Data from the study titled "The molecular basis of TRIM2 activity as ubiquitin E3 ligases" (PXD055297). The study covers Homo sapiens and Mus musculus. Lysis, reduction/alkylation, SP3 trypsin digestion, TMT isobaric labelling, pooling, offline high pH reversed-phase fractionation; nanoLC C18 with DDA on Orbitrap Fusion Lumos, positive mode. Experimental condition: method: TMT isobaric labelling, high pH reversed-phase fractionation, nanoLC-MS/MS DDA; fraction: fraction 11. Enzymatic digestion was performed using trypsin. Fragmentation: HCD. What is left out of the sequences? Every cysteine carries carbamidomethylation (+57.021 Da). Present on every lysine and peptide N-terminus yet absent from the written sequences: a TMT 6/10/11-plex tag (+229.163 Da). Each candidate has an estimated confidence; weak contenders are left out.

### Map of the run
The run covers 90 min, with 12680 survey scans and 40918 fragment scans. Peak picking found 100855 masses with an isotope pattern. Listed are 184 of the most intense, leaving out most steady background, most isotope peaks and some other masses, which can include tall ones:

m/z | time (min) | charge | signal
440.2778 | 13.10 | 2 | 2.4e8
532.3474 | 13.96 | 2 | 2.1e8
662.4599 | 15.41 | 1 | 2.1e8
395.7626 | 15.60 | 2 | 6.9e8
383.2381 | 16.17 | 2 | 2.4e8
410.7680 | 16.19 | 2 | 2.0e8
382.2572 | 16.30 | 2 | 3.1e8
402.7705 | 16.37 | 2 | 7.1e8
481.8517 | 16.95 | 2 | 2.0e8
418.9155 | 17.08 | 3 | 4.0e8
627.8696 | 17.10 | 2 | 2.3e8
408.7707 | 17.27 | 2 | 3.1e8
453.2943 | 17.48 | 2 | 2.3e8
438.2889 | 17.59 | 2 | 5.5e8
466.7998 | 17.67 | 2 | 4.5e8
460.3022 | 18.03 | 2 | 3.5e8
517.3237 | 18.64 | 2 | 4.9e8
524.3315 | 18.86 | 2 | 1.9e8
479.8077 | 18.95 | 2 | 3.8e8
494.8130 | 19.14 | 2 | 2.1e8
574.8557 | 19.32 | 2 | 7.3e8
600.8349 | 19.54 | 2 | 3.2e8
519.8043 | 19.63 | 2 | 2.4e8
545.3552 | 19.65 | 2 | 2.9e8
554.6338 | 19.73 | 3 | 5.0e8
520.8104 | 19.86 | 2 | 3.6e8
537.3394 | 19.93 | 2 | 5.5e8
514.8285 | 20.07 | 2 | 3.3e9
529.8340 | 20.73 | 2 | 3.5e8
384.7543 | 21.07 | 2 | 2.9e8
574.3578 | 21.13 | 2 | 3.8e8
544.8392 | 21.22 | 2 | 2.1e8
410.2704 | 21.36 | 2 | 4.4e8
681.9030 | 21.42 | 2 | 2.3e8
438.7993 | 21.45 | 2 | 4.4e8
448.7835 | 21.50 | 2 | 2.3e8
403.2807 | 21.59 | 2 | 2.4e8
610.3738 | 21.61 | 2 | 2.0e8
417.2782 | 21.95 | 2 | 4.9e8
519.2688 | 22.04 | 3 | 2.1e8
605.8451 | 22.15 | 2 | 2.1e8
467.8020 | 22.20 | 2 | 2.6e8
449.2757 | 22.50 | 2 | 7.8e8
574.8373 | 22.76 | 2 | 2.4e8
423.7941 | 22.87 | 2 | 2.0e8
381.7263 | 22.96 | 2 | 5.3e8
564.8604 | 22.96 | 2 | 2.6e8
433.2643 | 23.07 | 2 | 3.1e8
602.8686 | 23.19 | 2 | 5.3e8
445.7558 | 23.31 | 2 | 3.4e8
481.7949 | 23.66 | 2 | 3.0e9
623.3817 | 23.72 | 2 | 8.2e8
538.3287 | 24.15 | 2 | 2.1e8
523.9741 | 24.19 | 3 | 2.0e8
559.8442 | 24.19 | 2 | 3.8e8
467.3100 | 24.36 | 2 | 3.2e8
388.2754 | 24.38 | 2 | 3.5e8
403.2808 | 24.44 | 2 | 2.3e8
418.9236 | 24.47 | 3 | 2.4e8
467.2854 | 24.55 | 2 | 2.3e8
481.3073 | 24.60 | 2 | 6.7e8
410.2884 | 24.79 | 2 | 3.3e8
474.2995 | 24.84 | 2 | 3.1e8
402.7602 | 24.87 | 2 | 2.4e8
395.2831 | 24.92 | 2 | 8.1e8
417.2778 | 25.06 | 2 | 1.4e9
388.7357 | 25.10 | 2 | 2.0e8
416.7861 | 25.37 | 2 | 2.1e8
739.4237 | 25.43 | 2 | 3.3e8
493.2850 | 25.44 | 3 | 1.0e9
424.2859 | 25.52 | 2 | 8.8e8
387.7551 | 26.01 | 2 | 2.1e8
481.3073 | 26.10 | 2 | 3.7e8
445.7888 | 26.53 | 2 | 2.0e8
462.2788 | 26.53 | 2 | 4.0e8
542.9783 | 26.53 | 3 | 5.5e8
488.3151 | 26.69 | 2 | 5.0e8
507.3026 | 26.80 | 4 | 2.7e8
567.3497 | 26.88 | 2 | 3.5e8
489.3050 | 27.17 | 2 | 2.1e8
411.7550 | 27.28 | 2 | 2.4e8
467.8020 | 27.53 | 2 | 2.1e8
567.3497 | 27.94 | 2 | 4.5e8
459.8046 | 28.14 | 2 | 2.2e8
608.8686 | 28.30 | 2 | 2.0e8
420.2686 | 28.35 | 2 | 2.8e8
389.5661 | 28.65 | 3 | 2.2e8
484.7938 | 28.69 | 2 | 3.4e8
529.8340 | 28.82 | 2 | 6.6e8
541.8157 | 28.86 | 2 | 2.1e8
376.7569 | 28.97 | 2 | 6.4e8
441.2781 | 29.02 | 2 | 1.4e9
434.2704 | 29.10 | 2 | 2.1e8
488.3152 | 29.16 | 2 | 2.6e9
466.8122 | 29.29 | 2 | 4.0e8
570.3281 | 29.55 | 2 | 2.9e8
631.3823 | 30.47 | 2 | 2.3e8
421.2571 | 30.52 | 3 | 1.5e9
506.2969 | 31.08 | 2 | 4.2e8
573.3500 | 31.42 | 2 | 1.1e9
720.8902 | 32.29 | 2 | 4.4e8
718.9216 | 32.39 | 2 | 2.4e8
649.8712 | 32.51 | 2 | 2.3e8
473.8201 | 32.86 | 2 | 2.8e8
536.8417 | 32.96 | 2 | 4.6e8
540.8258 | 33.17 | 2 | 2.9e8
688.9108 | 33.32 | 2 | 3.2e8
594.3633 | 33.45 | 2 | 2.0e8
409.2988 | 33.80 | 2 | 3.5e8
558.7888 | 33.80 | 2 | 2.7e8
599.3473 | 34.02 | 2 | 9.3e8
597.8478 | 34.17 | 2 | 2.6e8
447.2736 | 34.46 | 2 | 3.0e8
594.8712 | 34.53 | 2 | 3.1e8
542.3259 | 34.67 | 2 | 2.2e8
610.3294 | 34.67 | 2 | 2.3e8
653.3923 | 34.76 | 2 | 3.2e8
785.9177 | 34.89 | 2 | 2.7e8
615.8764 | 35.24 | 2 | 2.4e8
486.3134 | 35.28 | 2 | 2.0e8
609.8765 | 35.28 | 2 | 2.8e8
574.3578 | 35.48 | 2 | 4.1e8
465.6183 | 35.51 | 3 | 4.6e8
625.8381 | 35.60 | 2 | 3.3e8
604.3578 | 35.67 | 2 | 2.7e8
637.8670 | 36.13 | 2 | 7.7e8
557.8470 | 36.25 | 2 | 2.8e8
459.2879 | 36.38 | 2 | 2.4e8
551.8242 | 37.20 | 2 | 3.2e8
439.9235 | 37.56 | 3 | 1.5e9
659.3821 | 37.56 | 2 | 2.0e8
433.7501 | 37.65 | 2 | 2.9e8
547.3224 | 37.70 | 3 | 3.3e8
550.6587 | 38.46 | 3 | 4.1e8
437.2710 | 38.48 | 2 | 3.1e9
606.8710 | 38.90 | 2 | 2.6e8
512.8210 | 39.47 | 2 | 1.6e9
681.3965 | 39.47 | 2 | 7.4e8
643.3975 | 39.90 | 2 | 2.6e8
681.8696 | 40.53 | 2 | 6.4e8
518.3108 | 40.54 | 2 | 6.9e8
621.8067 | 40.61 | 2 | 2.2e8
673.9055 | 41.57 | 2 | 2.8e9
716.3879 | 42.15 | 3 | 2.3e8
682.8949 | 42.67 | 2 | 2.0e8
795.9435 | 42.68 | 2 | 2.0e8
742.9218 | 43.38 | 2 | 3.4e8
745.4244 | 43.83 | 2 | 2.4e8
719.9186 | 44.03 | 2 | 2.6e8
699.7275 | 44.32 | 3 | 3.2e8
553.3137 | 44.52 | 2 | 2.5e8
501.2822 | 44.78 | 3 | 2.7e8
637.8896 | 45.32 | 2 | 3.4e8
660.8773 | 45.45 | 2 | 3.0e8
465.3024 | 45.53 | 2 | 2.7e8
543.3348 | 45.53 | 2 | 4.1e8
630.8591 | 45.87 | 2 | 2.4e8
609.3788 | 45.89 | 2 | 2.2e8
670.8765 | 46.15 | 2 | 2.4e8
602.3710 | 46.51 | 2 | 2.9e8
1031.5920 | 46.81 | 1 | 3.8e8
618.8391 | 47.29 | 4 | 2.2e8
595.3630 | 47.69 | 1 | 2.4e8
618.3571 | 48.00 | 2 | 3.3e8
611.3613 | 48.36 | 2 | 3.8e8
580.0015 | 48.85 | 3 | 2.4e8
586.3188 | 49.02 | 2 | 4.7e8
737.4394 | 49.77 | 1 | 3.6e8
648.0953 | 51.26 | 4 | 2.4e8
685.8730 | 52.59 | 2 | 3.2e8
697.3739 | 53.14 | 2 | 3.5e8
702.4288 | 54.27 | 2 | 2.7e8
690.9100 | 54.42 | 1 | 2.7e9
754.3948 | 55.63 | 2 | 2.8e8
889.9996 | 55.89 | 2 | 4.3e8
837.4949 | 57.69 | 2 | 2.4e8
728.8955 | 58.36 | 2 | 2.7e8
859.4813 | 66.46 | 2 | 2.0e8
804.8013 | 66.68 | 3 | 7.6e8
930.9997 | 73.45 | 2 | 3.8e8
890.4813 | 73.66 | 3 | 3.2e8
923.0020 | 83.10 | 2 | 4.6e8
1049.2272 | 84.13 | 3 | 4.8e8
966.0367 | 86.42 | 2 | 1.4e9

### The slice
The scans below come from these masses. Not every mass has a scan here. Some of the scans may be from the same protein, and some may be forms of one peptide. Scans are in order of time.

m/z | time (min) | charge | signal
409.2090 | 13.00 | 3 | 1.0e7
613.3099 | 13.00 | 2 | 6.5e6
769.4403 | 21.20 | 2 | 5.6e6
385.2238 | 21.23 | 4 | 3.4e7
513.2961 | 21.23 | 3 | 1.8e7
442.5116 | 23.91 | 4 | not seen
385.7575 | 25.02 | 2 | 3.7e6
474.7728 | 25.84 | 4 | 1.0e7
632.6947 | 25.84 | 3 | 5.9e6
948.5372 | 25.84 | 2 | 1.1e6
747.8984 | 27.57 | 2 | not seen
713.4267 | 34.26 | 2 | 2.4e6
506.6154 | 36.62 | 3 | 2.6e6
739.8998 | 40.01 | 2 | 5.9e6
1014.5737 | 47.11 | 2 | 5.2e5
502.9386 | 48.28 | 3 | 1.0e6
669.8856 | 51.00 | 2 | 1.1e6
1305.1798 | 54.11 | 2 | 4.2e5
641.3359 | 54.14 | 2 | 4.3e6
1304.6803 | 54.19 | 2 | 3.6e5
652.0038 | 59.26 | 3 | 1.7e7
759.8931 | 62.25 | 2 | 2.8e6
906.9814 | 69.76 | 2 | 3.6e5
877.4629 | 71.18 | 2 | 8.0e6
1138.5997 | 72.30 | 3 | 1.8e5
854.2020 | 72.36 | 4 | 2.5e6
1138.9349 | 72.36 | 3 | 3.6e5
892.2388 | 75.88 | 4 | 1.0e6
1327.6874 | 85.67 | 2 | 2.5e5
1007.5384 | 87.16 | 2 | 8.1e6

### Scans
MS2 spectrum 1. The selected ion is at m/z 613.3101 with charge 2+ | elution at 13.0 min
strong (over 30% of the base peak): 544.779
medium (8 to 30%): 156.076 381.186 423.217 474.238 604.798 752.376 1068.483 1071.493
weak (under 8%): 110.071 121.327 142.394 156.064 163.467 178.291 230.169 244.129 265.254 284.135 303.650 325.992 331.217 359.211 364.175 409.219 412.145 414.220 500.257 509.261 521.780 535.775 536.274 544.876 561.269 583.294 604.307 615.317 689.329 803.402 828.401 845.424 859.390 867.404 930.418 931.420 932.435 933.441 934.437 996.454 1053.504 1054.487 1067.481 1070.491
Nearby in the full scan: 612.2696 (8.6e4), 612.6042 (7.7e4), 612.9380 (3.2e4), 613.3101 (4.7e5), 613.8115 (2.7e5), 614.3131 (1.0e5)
Fragment annotation:
156.076	y1
284.135	y3
381.186	y4
752.376	y7
867.404	y8
359.211	b1
474.238	b2
561.269	b3
689.329	b4
845.424	b5
423.217	b5(2+)
500.257	b7(2+)
535.775	b8(2+)
828.401	b5-17
1053.504	b8-17
331.217	a1
604.307	prec-18(2+)
604.798	prec-17(2+)
110.071	imm H
230.169	tag ion
536.274	b8(2+) iso1
First choice: EDSQRPGAH
Probability correct: 0.99

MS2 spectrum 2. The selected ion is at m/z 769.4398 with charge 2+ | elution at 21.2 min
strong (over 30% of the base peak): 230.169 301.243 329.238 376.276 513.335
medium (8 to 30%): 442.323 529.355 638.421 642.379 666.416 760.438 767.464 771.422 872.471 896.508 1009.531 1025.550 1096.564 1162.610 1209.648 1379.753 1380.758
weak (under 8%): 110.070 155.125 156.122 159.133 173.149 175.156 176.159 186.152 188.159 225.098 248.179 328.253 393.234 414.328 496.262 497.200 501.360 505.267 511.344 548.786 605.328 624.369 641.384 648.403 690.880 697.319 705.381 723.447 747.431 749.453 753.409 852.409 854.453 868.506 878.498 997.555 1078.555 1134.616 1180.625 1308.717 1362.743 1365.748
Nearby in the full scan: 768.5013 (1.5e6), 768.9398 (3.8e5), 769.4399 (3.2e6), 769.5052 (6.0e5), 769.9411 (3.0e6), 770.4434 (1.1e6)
Fragment annotation:
376.276	y1
513.335	y2
642.379	y3
771.422	y4
872.471	y5
1009.531	y6
505.267	y6(2+)
1096.564	y7
548.786	y7(2+)
1209.648	y8
605.328	y8(2+)
329.238	b1
442.323	b2
529.355	b3
666.416	b4
767.464	b5
896.508	b6
1025.550	b7
1162.610	b8
624.369	y3-18
753.409	y4-18
854.453	y5-18
496.262	y6-18(2+)
1078.555	y7-18
511.344	b3-18
648.403	b4-18
749.453	b5-18
878.498	b6-18
301.243	a1
414.328	a2
501.360	a3
638.421	a4
868.506	a6
997.555	a7
1134.616	a8
760.438	prec-18(2+)
225.098	int SH
497.200	int HTEE
110.070	imm H
230.169	tag ion
First choice: VLSHTEEHK
Probability correct: 0.99

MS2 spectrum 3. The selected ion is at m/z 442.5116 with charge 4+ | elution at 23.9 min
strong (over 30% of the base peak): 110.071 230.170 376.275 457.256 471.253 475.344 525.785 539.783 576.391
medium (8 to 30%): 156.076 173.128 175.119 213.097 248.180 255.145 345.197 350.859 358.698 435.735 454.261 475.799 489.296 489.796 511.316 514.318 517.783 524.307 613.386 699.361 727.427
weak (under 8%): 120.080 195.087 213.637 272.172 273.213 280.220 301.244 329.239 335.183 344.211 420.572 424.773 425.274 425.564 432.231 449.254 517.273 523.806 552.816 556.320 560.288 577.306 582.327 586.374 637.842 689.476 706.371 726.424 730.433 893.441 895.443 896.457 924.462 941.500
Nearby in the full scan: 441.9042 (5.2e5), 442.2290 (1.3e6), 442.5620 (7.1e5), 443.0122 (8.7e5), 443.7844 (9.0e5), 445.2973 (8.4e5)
Fragment annotation:
376.275	y1
475.344	y2
576.391	y3
689.476	y4
345.197	b1
432.231	b2
560.288	b3
358.698	b4(2+)
435.735	b6(2+)
941.500	b7
471.253	b7(2+)
539.783	b8(2+)
699.361	b4-17
637.842	b10-18(2+)
577.306	int PGAHLT
110.071	imm H
230.170	tag ion
First choice: DSQRPGAHLTVK
Probability correct: 0.99

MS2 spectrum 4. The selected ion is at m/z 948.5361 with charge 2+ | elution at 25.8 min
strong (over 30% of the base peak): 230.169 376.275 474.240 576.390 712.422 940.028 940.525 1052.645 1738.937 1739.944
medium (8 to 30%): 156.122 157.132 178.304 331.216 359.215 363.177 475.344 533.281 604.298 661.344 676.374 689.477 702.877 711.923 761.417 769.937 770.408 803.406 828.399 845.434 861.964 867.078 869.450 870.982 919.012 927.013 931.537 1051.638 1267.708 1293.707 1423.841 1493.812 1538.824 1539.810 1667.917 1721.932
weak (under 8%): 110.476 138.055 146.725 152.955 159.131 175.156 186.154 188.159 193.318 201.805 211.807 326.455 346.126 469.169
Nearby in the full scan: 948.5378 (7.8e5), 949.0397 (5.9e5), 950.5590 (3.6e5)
Against scan 3, the neutral mass is about 129.04 Da heavier. Shared peaks include that scan's y1, y2, y3 and y4. Shifted by that mass, divided by the ion's charge: scan 3's b1 to 474.240 (b2 here), b8(2+) to 604.298 (b9(2+) here).
Fragment annotation:
376.275	y1
475.344	y2
576.390	y3
689.477	y4
1051.638	y8
711.923	y11(2+)
359.215	b1
474.240	b2
845.434	b5
604.298	b9(2+)
828.399	b5-17
331.216	a1
533.281	a3
940.028	prec-17(2+)
363.177	int PGAH
230.169	tag ion
940.525	prec-17(2+) iso1
First choice: EDSQRPGAHLTVK
Probability correct: 0.99

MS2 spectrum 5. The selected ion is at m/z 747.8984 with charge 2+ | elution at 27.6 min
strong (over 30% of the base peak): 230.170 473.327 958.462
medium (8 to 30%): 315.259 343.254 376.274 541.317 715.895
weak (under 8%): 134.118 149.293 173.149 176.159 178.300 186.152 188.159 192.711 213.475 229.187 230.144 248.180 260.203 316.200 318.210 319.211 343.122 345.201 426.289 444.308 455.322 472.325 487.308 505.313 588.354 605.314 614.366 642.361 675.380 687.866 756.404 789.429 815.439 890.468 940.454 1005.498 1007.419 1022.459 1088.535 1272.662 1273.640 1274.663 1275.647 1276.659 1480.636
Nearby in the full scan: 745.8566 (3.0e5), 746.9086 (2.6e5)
Fragment annotation:
376.274	y1
473.327	y2
588.354	y3
675.380	y4
789.429	y5
890.468	y6
1005.498	y7
343.254	b1
605.314	b3
1022.459	b7
1088.535	y8-64
426.289	b2-64
541.317	b3-64
642.361	b4-64
756.404	b5-64
958.462	b7-64
315.259	a1
715.895	prec-64(2+)
230.170	tag ion
First choice: IM[Oxidation]DTNSDPK
Probability correct: 0.99

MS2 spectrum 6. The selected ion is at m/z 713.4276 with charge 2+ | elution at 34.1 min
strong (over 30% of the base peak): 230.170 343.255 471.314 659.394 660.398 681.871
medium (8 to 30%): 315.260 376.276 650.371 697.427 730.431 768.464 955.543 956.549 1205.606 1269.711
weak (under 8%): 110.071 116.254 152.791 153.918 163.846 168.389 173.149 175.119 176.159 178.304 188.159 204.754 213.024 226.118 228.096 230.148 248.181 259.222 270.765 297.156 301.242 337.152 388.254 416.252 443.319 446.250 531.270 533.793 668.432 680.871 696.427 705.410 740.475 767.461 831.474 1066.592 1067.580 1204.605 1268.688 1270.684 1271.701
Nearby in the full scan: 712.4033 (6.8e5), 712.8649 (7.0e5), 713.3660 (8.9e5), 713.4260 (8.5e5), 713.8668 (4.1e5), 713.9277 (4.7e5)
Fragment annotation:
376.276	y1
659.394	y4
730.431	y5
955.543	y7
343.255	b1
471.314	b2
696.427	b4
767.461	b5
533.793	y8-17(2+)
315.260	a1
443.319	a2
668.432	a4
226.118	int APG
297.156	int PQA
230.170	tag ion
First choice: IQPQAPGEK
Probability correct: 0.95

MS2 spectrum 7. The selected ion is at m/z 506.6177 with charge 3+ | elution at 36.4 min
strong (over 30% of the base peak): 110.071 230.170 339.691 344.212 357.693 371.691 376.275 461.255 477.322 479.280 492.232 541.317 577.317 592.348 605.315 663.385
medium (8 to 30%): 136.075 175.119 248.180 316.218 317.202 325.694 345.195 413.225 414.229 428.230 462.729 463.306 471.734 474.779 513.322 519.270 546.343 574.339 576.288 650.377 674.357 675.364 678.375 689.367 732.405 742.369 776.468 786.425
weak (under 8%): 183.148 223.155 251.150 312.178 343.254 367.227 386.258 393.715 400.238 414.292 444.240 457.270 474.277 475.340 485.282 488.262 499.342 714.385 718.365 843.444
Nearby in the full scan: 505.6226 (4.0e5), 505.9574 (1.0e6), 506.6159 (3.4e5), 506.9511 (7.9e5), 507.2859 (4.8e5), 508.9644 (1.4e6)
Fragment annotation:
376.275	y1
477.322	y2
592.348	y3
663.385	y4
776.468	y5
457.270	y6(2+)
345.195	b1
492.232	b2
605.315	b3
742.369	b4
371.691	b4(2+)
428.230	b5(2+)
574.339	y3-18
541.317	b3-64
678.375	b4-64
317.202	a1
577.317	a3
485.282	prec-64(3+)
223.155	int IH-28
251.150	int IH
110.071	imm H
230.170	tag ion
First choice: DM[Oxidation]IHIADTK
Probability correct: 0.99

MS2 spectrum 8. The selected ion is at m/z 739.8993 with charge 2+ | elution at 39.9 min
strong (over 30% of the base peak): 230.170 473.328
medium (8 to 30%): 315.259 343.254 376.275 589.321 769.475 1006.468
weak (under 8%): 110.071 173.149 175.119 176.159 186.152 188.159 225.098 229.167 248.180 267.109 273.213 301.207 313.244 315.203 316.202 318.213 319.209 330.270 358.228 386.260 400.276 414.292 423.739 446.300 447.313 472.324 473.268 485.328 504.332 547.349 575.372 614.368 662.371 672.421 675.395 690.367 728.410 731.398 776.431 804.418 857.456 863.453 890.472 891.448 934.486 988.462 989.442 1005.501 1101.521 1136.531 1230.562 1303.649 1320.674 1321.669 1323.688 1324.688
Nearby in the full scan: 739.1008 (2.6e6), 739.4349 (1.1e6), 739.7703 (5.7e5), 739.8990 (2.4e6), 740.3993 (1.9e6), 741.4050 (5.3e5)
Compared with scan 5, this peptide measures about 16.00 Da lighter. The peaks in common include scan 5's b1, y1, y2, y4, y6 and y7. Moved by the same mass: that scan's b3 to 589.321, b7 to 1006.468.
Fragment annotation:
376.275	y1
473.328	y2
675.395	y4
890.472	y6
1005.501	y7
1136.531	y8
343.254	b1
589.321	b3
690.367	b4
804.418	b5
891.448	b6
1006.468	b7
988.462	b7-18
989.442	b7-17
315.259	a1
446.300	a2
662.371	a4
863.453	a6
731.398	prec-17(2+)
230.170	tag ion
First choice: IMDTNSDPK
Probability correct: 0.99

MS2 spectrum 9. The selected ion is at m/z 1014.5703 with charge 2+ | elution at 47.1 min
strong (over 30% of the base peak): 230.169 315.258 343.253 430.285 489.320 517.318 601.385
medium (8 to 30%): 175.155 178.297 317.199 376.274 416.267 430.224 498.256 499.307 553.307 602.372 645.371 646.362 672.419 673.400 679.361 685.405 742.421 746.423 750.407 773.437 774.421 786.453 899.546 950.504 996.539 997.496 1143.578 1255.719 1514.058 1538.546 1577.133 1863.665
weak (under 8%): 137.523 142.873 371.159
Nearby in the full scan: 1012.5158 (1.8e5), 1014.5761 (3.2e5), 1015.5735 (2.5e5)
Fragment annotation:
376.274	y1
602.372	y3
673.400	y4
1255.719	y10
317.199	b1
416.267	b2
517.318	b3
645.371	b4
773.437	b5
1143.578	b9
499.307	b3-18
996.539	b8-18
997.496	b8-17
489.320	a3
230.169	tag ion
First choice: SVTQQPGSEVIAPQ[Deamidated]K
Probability correct: 0.35

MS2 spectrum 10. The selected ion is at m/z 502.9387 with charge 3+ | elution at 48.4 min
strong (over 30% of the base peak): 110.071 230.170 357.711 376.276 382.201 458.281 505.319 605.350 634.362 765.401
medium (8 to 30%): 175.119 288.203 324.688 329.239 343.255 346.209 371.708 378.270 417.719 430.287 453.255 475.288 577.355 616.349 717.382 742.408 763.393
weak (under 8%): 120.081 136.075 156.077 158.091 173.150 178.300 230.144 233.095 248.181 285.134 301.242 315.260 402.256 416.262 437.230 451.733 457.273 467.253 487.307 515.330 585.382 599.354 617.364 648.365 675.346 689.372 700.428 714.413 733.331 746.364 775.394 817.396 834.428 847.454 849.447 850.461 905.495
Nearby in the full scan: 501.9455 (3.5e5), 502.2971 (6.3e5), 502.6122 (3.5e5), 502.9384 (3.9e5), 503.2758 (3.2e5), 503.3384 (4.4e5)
Fragment annotation:
376.276	y1
505.319	y2
634.362	y3
765.401	y4
451.733	y5(2+)
329.239	b1
458.281	b2
605.350	b3
742.408	b4
371.708	b4(2+)
437.230	b5(2+)
487.307	y2-18
616.349	y3-18
301.242	a1
430.287	a2
577.355	a3
714.413	a4
285.134	int FH
110.071	imm H
120.081	imm F
230.170	tag ion
First choice: VEFHMEEK
Probability correct: 0.99

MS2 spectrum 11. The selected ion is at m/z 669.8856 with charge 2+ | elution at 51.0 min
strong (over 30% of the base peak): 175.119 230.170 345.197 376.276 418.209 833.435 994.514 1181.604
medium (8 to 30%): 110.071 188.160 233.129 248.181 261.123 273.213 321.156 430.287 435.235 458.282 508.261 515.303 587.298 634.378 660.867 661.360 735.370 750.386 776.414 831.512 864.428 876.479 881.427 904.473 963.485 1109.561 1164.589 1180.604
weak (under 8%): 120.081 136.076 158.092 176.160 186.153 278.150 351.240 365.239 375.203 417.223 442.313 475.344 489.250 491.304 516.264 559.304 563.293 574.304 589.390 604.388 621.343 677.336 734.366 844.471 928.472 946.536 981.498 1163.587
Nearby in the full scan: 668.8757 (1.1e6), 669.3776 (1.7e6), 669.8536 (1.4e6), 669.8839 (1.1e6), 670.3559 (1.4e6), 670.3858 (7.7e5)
Fragment annotation:
376.276	y1
475.344	y2
589.390	y3
831.512	y5
946.536	y6
508.261	b2
621.343	b3
750.386	b4
864.428	b5
963.485	b6
365.239	a1
136.076	imm Y
230.170	tag ion
First choice: YDLENVK
Probability correct: 0.99

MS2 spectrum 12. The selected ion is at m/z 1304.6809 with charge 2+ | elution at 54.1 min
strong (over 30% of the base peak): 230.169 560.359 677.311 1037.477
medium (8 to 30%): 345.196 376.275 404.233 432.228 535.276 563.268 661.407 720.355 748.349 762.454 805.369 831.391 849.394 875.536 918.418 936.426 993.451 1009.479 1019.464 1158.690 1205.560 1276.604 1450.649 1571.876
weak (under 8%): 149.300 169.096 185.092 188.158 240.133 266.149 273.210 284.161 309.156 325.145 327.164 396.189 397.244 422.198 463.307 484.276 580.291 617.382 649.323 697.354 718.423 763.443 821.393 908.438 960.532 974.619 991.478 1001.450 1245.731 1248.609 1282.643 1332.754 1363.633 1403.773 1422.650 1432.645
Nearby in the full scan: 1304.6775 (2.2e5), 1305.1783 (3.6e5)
Fragment annotation:
376.275	y1
463.307	y2
560.359	y3
661.407	y4
762.454	y5
875.536	y6
1158.690	y9
1245.731	y10
1332.754	y11
1571.876	y14
345.196	b1
432.228	b2
563.268	b3
677.311	b4
748.349	b5
849.394	b6
936.426	b7
1037.477	b8
1205.560	b10
1276.604	b11
1363.633	b12
831.391	b6-18
918.418	b7-18
1019.464	b8-18
1432.645	b13-18
404.233	a2
535.276	a3
720.355	a5
908.438	a7
1009.479	a8
1248.609	a11
169.096	int PA
185.092	int SP
240.133	int PAA
266.149	int PSV-18
284.161	int PSV
327.164	int PAAS
397.244	int PSVL
230.169	tag ion
First choice: DSMNATSTPAASSPSVLTTPSK
Probability correct: 0.99

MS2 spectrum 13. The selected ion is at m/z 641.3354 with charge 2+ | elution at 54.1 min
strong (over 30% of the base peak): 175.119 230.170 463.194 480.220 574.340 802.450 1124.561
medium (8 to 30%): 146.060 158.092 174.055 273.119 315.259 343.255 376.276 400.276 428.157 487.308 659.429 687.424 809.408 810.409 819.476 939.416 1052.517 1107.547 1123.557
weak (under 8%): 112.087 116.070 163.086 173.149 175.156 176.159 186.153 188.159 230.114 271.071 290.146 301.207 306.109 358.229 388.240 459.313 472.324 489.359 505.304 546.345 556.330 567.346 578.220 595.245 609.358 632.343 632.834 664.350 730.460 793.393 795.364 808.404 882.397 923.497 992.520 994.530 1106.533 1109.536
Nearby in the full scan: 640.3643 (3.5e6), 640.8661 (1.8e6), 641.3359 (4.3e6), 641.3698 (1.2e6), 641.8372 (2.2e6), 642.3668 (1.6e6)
Fragment annotation:
175.119	y1
290.146	y2
480.220	y3
595.245	y4
795.364	y6
882.397	y7
939.416	y8
343.255	b1
400.276	b2
487.308	b3
574.340	b4
687.424	b5
802.450	b6
992.520	b7
1107.547	b8
158.092	y1-17
273.119	y2-17
463.194	y3-17
578.220	y4-17
556.330	b4-18
315.259	a1
459.313	a3
546.345	a4
659.429	a5
306.109	int DW[Trp->Kynurenin]
112.087	imm R-17
230.170	tag ion
First choice: LGSSLDW[Trp->Kynurenin]DR
Probability correct: 0.90

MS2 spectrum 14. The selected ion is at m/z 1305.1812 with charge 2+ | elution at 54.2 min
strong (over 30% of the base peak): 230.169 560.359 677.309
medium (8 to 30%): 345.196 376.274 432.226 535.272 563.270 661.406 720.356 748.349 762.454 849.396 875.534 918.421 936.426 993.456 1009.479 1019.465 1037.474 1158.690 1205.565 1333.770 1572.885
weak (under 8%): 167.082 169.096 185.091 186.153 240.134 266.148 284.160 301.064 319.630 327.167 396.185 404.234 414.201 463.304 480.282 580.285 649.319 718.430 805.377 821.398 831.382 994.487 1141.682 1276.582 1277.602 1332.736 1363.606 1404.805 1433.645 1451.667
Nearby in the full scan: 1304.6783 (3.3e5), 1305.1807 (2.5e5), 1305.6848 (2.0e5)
Fragment annotation:
376.274	y1
463.304	y2
560.359	y3
661.406	y4
762.454	y5
875.534	y6
1158.690	y9
345.196	b1
432.226	b2
563.270	b3
677.309	b4
748.349	b5
849.396	b6
936.426	b7
1037.474	b8
1205.565	b10
831.382	b6-18
918.421	b7-18
1019.465	b8-18
1433.645	b13-17
404.234	a2
535.272	a3
649.319	a4
720.356	a5
821.398	a6
1009.479	a8
167.082	int SP-18
169.096	int PA
185.091	int SP
240.134	int PAA
266.148	int PSV-18
284.160	int PSV
327.167	int PAAS
230.169	tag ion
First choice: DSMNATSTPAASSPSVLTTPSK isolated at M+1
Probability correct: 0.99

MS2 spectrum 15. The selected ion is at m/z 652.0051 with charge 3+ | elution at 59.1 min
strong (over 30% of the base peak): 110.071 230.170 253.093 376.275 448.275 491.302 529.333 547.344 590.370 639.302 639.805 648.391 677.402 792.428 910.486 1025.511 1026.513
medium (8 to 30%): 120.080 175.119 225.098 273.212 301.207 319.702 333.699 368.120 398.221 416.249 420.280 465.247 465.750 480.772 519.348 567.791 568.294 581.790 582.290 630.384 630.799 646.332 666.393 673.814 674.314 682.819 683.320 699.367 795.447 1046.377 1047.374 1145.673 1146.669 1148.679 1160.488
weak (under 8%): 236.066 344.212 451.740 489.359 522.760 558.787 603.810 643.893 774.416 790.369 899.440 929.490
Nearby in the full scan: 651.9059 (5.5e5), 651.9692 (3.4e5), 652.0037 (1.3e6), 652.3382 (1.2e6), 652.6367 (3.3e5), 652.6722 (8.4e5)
Fragment annotation:
376.275	y1
491.302	y2
590.370	y3
677.402	y4
792.428	y5
929.490	y6
465.247	y6(2+)
522.760	y7(2+)
301.207	b1
448.275	b2
547.344	b3
648.391	b4
910.486	b6
1025.511	b7
581.790	b8(2+)
639.302	b9(2+)
682.819	b10(2+)
774.416	y5-18
1026.513	y7-18
529.333	b3-18
630.384	b4-18
673.814	b10-18(2+)
273.212	a1
420.280	a2
519.348	a3
646.332	prec-17(3+)
225.098	int DH-28
253.093	int DH
368.120	int DDH
110.071	imm H
120.080	imm F
230.170	tag ion
465.750	y6(2+) iso1
582.290	b8(2+) iso1
674.314	b10-18(2+) iso1
683.320	b10(2+) iso1
First choice: AFVTFDDHDSVDK
Probability correct: 0.99

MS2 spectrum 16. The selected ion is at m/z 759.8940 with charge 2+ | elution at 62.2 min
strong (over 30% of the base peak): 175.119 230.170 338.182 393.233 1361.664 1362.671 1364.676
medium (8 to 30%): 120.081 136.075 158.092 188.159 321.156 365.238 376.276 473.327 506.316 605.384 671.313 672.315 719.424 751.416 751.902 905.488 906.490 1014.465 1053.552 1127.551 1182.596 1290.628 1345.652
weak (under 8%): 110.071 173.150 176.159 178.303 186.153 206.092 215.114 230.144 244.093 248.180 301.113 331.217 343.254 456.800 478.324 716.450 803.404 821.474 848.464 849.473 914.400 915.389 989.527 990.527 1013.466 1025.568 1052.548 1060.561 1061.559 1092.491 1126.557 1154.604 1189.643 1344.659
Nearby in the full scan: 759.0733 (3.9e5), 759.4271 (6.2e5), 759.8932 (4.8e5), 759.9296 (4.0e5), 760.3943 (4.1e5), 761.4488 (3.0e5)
Fragment annotation:
175.119	y1
338.182	y2
671.313	y5
914.400	y7
1013.466	y8
1126.557	y9
393.233	b1
506.316	b2
605.384	b3
719.424	b4
848.464	b5
905.488	b6
1052.548	b7
1344.659	b9
158.092	y1-17
321.156	y2-17
365.238	a1
478.324	a2
301.113	int NEG
120.081	imm F
136.075	imm Y
230.170	tag ion
First choice: YLVNEGFEYR
Probability correct: 0.99

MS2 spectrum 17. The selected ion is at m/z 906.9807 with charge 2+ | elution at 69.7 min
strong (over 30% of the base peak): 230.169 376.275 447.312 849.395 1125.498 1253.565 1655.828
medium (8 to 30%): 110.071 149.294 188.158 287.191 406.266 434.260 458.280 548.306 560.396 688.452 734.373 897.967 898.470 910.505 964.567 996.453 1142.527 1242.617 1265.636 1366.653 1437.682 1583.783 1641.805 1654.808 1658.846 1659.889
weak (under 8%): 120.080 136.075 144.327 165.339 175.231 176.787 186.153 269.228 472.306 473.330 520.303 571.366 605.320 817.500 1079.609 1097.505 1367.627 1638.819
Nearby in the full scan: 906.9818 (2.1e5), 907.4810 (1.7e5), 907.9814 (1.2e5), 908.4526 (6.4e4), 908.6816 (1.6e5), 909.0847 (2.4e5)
Fragment annotation:
376.275	y1
447.312	y2
560.396	y3
688.452	y4
817.500	y5
964.567	y6
1079.609	y7
1265.636	y9
287.191	b1
434.260	b2
548.306	b3
605.320	b4
734.373	b5
849.395	b6
996.453	b7
1125.498	b8
1253.565	b9
1366.653	b10
1437.682	b11
406.266	a2
520.303	a3
1097.505	a8
897.967	prec-18(2+)
898.470	prec-17(2+)
120.080	imm F
230.169	tag ion
First choice: GFNGEDFEQLAK
Probability correct: 0.99

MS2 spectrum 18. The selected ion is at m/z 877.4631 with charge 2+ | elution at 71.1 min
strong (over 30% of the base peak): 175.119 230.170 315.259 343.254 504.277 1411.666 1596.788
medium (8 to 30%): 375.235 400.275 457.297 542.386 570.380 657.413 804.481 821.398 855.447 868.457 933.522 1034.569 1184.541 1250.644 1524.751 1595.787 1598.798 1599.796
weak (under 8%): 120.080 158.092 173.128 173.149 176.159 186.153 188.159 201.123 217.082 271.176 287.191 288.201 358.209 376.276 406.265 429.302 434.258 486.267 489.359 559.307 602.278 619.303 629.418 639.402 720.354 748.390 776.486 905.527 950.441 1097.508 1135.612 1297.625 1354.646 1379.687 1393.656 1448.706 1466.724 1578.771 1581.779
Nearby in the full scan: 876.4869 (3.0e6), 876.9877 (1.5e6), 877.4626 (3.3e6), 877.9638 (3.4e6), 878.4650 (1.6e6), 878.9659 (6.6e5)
Fragment annotation:
175.119	y1
288.201	y2
375.235	y3
504.277	y4
619.303	y5
720.354	y6
821.398	y7
950.441	y8
1097.508	y9
1184.541	y10
1297.625	y11
1354.646	y12
1411.666	y13
343.254	b1
400.275	b2
457.297	b3
570.380	b4
657.413	b5
804.481	b6
933.522	b7
1034.569	b8
1135.612	b9
1250.644	b10
1379.687	b11
1466.724	b12
158.092	y1-17
271.176	y2-17
358.209	y3-17
486.267	y4-18
602.278	y5-17
1393.656	y13-18
639.402	b5-18
1448.706	b12-18
315.259	a1
429.302	a3
542.386	a4
629.418	a5
776.486	a6
905.527	a7
868.457	prec-18(2+)
173.128	int LS-28
201.123	int LS
217.082	int TD
120.080	imm F
230.170	tag ion
First choice: IGGLSFETTDESLR
Probability correct: 0.99

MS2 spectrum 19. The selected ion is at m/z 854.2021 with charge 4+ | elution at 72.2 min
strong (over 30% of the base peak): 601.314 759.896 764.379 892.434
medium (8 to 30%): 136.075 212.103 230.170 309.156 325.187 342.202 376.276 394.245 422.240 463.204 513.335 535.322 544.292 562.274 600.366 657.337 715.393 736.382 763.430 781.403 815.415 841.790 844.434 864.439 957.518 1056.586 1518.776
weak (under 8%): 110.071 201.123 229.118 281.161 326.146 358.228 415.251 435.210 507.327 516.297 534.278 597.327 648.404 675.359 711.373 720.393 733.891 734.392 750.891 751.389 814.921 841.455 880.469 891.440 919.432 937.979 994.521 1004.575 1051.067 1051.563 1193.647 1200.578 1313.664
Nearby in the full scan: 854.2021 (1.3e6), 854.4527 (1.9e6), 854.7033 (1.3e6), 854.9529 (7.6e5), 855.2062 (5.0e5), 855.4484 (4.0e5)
Fragment annotation:
376.276	y1
513.335	y2
600.366	y3
715.393	y4
844.434	y5
957.518	y6
1056.586	y7
1193.647	y8
597.327	y8(2+)
711.373	y11(2+)
1518.776	y12
759.896	y12(2+)
880.469	y14(2+)
937.979	y15(2+)
994.521	y16(2+)
1051.067	y17(2+)
841.455	y21(3+)
358.228	b2
415.251	b3
544.292	b4
601.314	b5
764.379	b6
892.434	b7
1200.578	b10
1313.664	b11
750.891	y12-18(2+)
751.389	y12-17(2+)
814.921	y13-18(2+)
815.415	y13-17(2+)
516.297	a4
736.382	a6
864.439	a7
201.123	int LD-28
212.103	int PN
229.118	int LD
309.156	int PPN
325.187	int PNI
326.146	int PGGN
342.202	int ILD
422.240	int PPNI
463.204	int PGGNH
535.322	int PPNII
562.274	int PGGNHV
648.404	int PPNIIL
110.071	imm H
136.075	imm Y
230.170	tag ion
841.790	y21(3+) iso1
1051.563	y17(2+) iso1
First choice: GAGEGYQPPNIILDIQPGGNHVIEDSHK
Probability correct: 0.99

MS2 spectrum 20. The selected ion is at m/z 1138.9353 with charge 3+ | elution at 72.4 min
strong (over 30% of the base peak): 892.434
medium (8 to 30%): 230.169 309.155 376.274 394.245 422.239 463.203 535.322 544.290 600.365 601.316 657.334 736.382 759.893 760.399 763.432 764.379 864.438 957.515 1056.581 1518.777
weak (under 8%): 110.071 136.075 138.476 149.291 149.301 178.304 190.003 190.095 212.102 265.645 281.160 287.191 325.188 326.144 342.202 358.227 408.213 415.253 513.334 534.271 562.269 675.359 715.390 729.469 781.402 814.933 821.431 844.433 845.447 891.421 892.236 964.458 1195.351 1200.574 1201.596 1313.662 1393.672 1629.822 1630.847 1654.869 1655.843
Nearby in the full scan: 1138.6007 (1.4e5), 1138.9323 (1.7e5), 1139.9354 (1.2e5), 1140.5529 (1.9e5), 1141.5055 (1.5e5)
Fragment annotation:
376.274	y1
513.334	y2
600.365	y3
715.390	y4
844.433	y5
957.515	y6
1056.581	y7
1518.777	y12
759.893	y12(2+)
287.191	b1
358.227	b2
415.253	b3
544.290	b4
601.316	b5
764.379	b6
892.434	b7
1200.574	b10
1313.662	b11
1654.869	b14
1629.822	y13-17
736.382	a6
864.438	a7
212.102	int PN
309.155	int PPN
325.188	int PNI
326.144	int PGGN
342.202	int ILD
422.239	int PPNI
463.203	int PGGNH
535.322	int PPNII
562.269	int PGGNHV
110.071	imm H
136.075	imm Y
230.169	tag ion
760.399	y12(2+) iso1
First choice: GAGEGYQPPNIILDIQPGGNHVIEDSHK isolated at M+1
Probability correct: 0.99

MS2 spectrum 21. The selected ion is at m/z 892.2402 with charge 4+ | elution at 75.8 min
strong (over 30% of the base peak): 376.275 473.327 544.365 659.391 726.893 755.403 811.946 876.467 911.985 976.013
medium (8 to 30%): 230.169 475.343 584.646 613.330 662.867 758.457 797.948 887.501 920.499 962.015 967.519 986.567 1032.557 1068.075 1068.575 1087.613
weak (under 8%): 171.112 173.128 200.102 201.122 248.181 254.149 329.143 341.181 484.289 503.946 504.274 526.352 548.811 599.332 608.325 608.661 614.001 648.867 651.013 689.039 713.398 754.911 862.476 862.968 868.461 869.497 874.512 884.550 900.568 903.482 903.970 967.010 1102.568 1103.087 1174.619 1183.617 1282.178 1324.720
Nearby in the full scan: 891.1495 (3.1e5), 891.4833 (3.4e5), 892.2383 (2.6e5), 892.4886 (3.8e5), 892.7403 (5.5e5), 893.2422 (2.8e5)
Fragment annotation:
376.275	y1
473.327	y2
544.365	y3
659.391	y4
758.457	y5
887.501	y6
986.567	y7
1087.613	y8
484.289	b4(2+)
548.811	b5(2+)
613.330	b6(2+)
1324.720	b7
662.867	b7(2+)
726.893	b8(2+)
755.403	b9(2+)
811.946	b10(2+)
876.467	b11(2+)
584.646	b11(3+)
911.985	b12(2+)
608.325	b12(3+)
976.013	b13(2+)
651.013	b13(3+)
1032.557	b14(2+)
1068.075	b15(2+)
1183.617	b18(2+)
526.352	y3-18
869.497	y6-18
967.010	b13-18(2+)
1103.087	b16-17(2+)
1174.619	b18-18(2+)
1282.178	b20-17(2+)
171.112	int GL
173.128	int TV-28
200.102	int AQ
201.122	int TV
329.143	int EAQ
230.169	tag ion
608.661	b12(3+) iso1
967.519	b13-18(2+) iso1
1068.575	b15(2+) iso1
First choice: KNHEEEVQGLEAQIASSGLTVEVDAPK
Probability correct: 0.99

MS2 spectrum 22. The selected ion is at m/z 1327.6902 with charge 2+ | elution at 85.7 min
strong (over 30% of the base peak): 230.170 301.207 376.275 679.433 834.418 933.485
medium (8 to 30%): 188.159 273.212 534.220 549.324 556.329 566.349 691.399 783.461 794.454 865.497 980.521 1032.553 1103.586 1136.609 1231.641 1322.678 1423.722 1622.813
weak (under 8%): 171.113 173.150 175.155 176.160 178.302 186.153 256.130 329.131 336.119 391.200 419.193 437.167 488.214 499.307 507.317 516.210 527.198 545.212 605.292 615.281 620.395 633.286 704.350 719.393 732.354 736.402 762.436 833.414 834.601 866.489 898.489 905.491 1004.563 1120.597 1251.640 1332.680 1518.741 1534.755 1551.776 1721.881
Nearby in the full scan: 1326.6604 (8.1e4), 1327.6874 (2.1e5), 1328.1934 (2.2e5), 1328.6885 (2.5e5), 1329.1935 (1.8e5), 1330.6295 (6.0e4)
Fragment annotation:
376.275	y1
566.349	y2
679.433	y3
794.454	y4
865.497	y5
980.521	y6
1136.609	y8
1251.640	y9
1322.678	y10
1423.722	y11
1551.776	y12
1622.813	y13
1721.881	y14
301.207	b1
499.307	b3
556.329	b4
719.393	b5
834.418	b6
933.485	b7
1032.553	b8
1103.586	b9
1231.641	b10
1332.680	b11
549.324	y2-17
1534.755	y12-17
273.212	a1
691.399	a5
905.491	a7
1004.563	a8
171.113	int VA
256.130	int PTG
336.119	int GYD
419.193	int DLW[Trp->Kynurenin]
437.167	int TGYD
534.220	int PTGYD
633.286	int PTGYDV
230.170	tag ion
First choice: APTGYDVVAQTADGVDADLW[Trp->Kynurenin]K
Probability correct: 0.90

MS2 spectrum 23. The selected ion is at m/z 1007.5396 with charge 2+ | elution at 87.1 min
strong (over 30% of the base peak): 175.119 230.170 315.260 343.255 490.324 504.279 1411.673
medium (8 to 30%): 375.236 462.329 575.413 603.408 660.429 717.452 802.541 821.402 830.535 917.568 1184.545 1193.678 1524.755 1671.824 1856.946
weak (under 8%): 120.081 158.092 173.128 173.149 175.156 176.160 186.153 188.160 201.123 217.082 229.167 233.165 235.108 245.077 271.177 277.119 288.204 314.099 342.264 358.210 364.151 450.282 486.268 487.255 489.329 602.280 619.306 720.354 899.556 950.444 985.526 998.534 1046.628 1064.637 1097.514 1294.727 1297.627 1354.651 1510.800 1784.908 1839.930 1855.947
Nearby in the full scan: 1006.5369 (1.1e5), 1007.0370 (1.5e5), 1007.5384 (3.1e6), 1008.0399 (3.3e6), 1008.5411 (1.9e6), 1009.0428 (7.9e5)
Compared with scan 18, this peptide measures about 260.15 Da heavier. The peaks in common include that scan's y6, y7, y8, y9, y10, y11, y12 and y13. Shifted by that mass: scan 18's b2 to 660.429 (b4 here), b3 to 717.452 (b5 here), b4 to 830.535 (b6 here), b5 to 917.568 (b7 here), b6 to 1064.637 (b8 here).
Fragment annotation:
175.119	y1
288.204	y2
375.236	y3
504.279	y4
619.306	y5
720.354	y6
821.402	y7
950.444	y8
1097.514	y9
1184.545	y10
1297.627	y11
1354.651	y12
1411.673	y13
1524.755	y14
1671.824	y15
343.255	b1
490.324	b2
603.408	b3
660.429	b4
717.452	b5
830.535	b6
917.568	b7
1064.637	b8
1193.678	b9
1294.727	b10
1510.800	b12
158.092	y1-17
271.177	y2-17
358.210	y3-17
486.268	y4-18
487.255	y4-17
602.280	y5-17
899.556	b7-18
1046.628	b8-18
315.260	a1
462.329	a2
575.413	a3
802.541	a6
998.534	prec-18(2+)
173.128	int LS-28
201.123	int LS
217.082	int TD
235.108	int SF
245.077	int DE
277.119	int FE
364.151	int SFE
120.081	imm F
230.170	tag ion
First choice: LFIGGLSFETTDESLR
Probability correct: 0.99

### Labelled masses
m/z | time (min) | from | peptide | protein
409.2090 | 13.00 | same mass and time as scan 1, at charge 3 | EDSQRPGAH | Hnrnpa1 (or a close relative)
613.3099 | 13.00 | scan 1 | EDSQRPGAH | Hnrnpa1 (or a close relative)
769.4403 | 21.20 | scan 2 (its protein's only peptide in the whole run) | VLSHTEEHK | Hacd2 (rests on one peptide)
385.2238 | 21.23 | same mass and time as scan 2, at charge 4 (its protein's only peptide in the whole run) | VLSHTEEHK | Hacd2 (rests on one peptide)
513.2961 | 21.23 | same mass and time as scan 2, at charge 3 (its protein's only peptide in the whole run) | VLSHTEEHK | Hacd2 (rests on one peptide)
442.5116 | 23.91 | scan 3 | DSQRPGAHLTVK | Hnrnpa1 (or a close relative)
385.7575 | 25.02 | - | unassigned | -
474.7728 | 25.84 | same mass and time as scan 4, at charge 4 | EDSQRPGAHLTVK | Hnrnpa1 (or a close relative)
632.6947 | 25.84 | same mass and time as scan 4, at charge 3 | EDSQRPGAHLTVK | Hnrnpa1 (or a close relative)
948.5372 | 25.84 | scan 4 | EDSQRPGAHLTVK | Hnrnpa1 (or a close relative)
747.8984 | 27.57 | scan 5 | IM[Oxidation]DTNSDPK | Prepl
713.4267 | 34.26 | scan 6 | IQPQAPGEK | C2cd2
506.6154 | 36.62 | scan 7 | DM[Oxidation]IHIADTK | Eif3l
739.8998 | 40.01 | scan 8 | IMDTNSDPK | Prepl
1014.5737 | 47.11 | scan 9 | SVTQQPGSEVIAPQ[Deamidated]K (only a guess) | Vars1, if the peptide is right
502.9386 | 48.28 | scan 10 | VEFHMEEK | C2cd2
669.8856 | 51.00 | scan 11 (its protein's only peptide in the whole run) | YDLENVK | Casz1 (rests on one peptide)
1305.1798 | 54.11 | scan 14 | DSMNATSTPAASSPSVLTTPSK isolated at M+1 | Hira
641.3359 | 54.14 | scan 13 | LGSSLDW[Trp->Kynurenin]DR | Vars1
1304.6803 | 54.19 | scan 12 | DSMNATSTPAASSPSVLTTPSK | Hira
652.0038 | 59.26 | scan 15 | AFVTFDDHDSVDK | Hnrnpa1 (or a close relative)
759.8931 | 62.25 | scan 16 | YLVNEGFEYR | Hira
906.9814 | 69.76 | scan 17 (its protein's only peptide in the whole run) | GFNGEDFEQLAK | Cnst (rests on one peptide)
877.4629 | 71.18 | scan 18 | IGGLSFETTDESLR | Hnrnpa1 (or a close relative)
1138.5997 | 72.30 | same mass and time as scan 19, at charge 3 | GAGEGYQPPNIILDIQPGGNHVIEDSHK | Prepl
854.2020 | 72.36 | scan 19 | GAGEGYQPPNIILDIQPGGNHVIEDSHK | Prepl
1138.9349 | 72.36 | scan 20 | GAGEGYQPPNIILDIQPGGNHVIEDSHK isolated at M+1 | Prepl
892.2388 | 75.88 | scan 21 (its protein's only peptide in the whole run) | KNHEEEVQGLEAQIASSGLTVEVDAPK | Krt18 (or a close relative) (rests on one peptide)
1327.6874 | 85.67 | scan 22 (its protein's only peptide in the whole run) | APTGYDVVAQTADGVDADLW[Trp->Kynurenin]K | Mvb12b (rests on one peptide)
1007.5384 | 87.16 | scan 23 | LFIGGLSFETTDESLR | Hnrnpa1 (or a close relative)

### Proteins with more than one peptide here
- Scans 1, 3, 4, 15, 18 and 23: 6 peptides of Heterogeneous nuclear ribonucleoprotein A1 (Hnrnpa1, P49312). These scans cover residues 16-31, 93-105 and 149-161 of its 320 residues. Each could also come from a close relative.
- Scans 5, 8, 19 and 20: 2 peptides of Prolyl endopeptidase-like (Prepl, Q8C167). These scans cover residues 392-400 and 668-695 of its 725 residues.
- Scans 6 and 10: 2 peptides of C2 domain-containing protein 2 (C2cd2, E9Q3C1). These scans cover residues 161-168 and 188-196 of its 696 residues.
- Scans 12, 14 and 16: 2 peptides of Protein HIRA (Hira, Q61666). These scans cover residues 536-557 and 943-952 of its 1015 residues.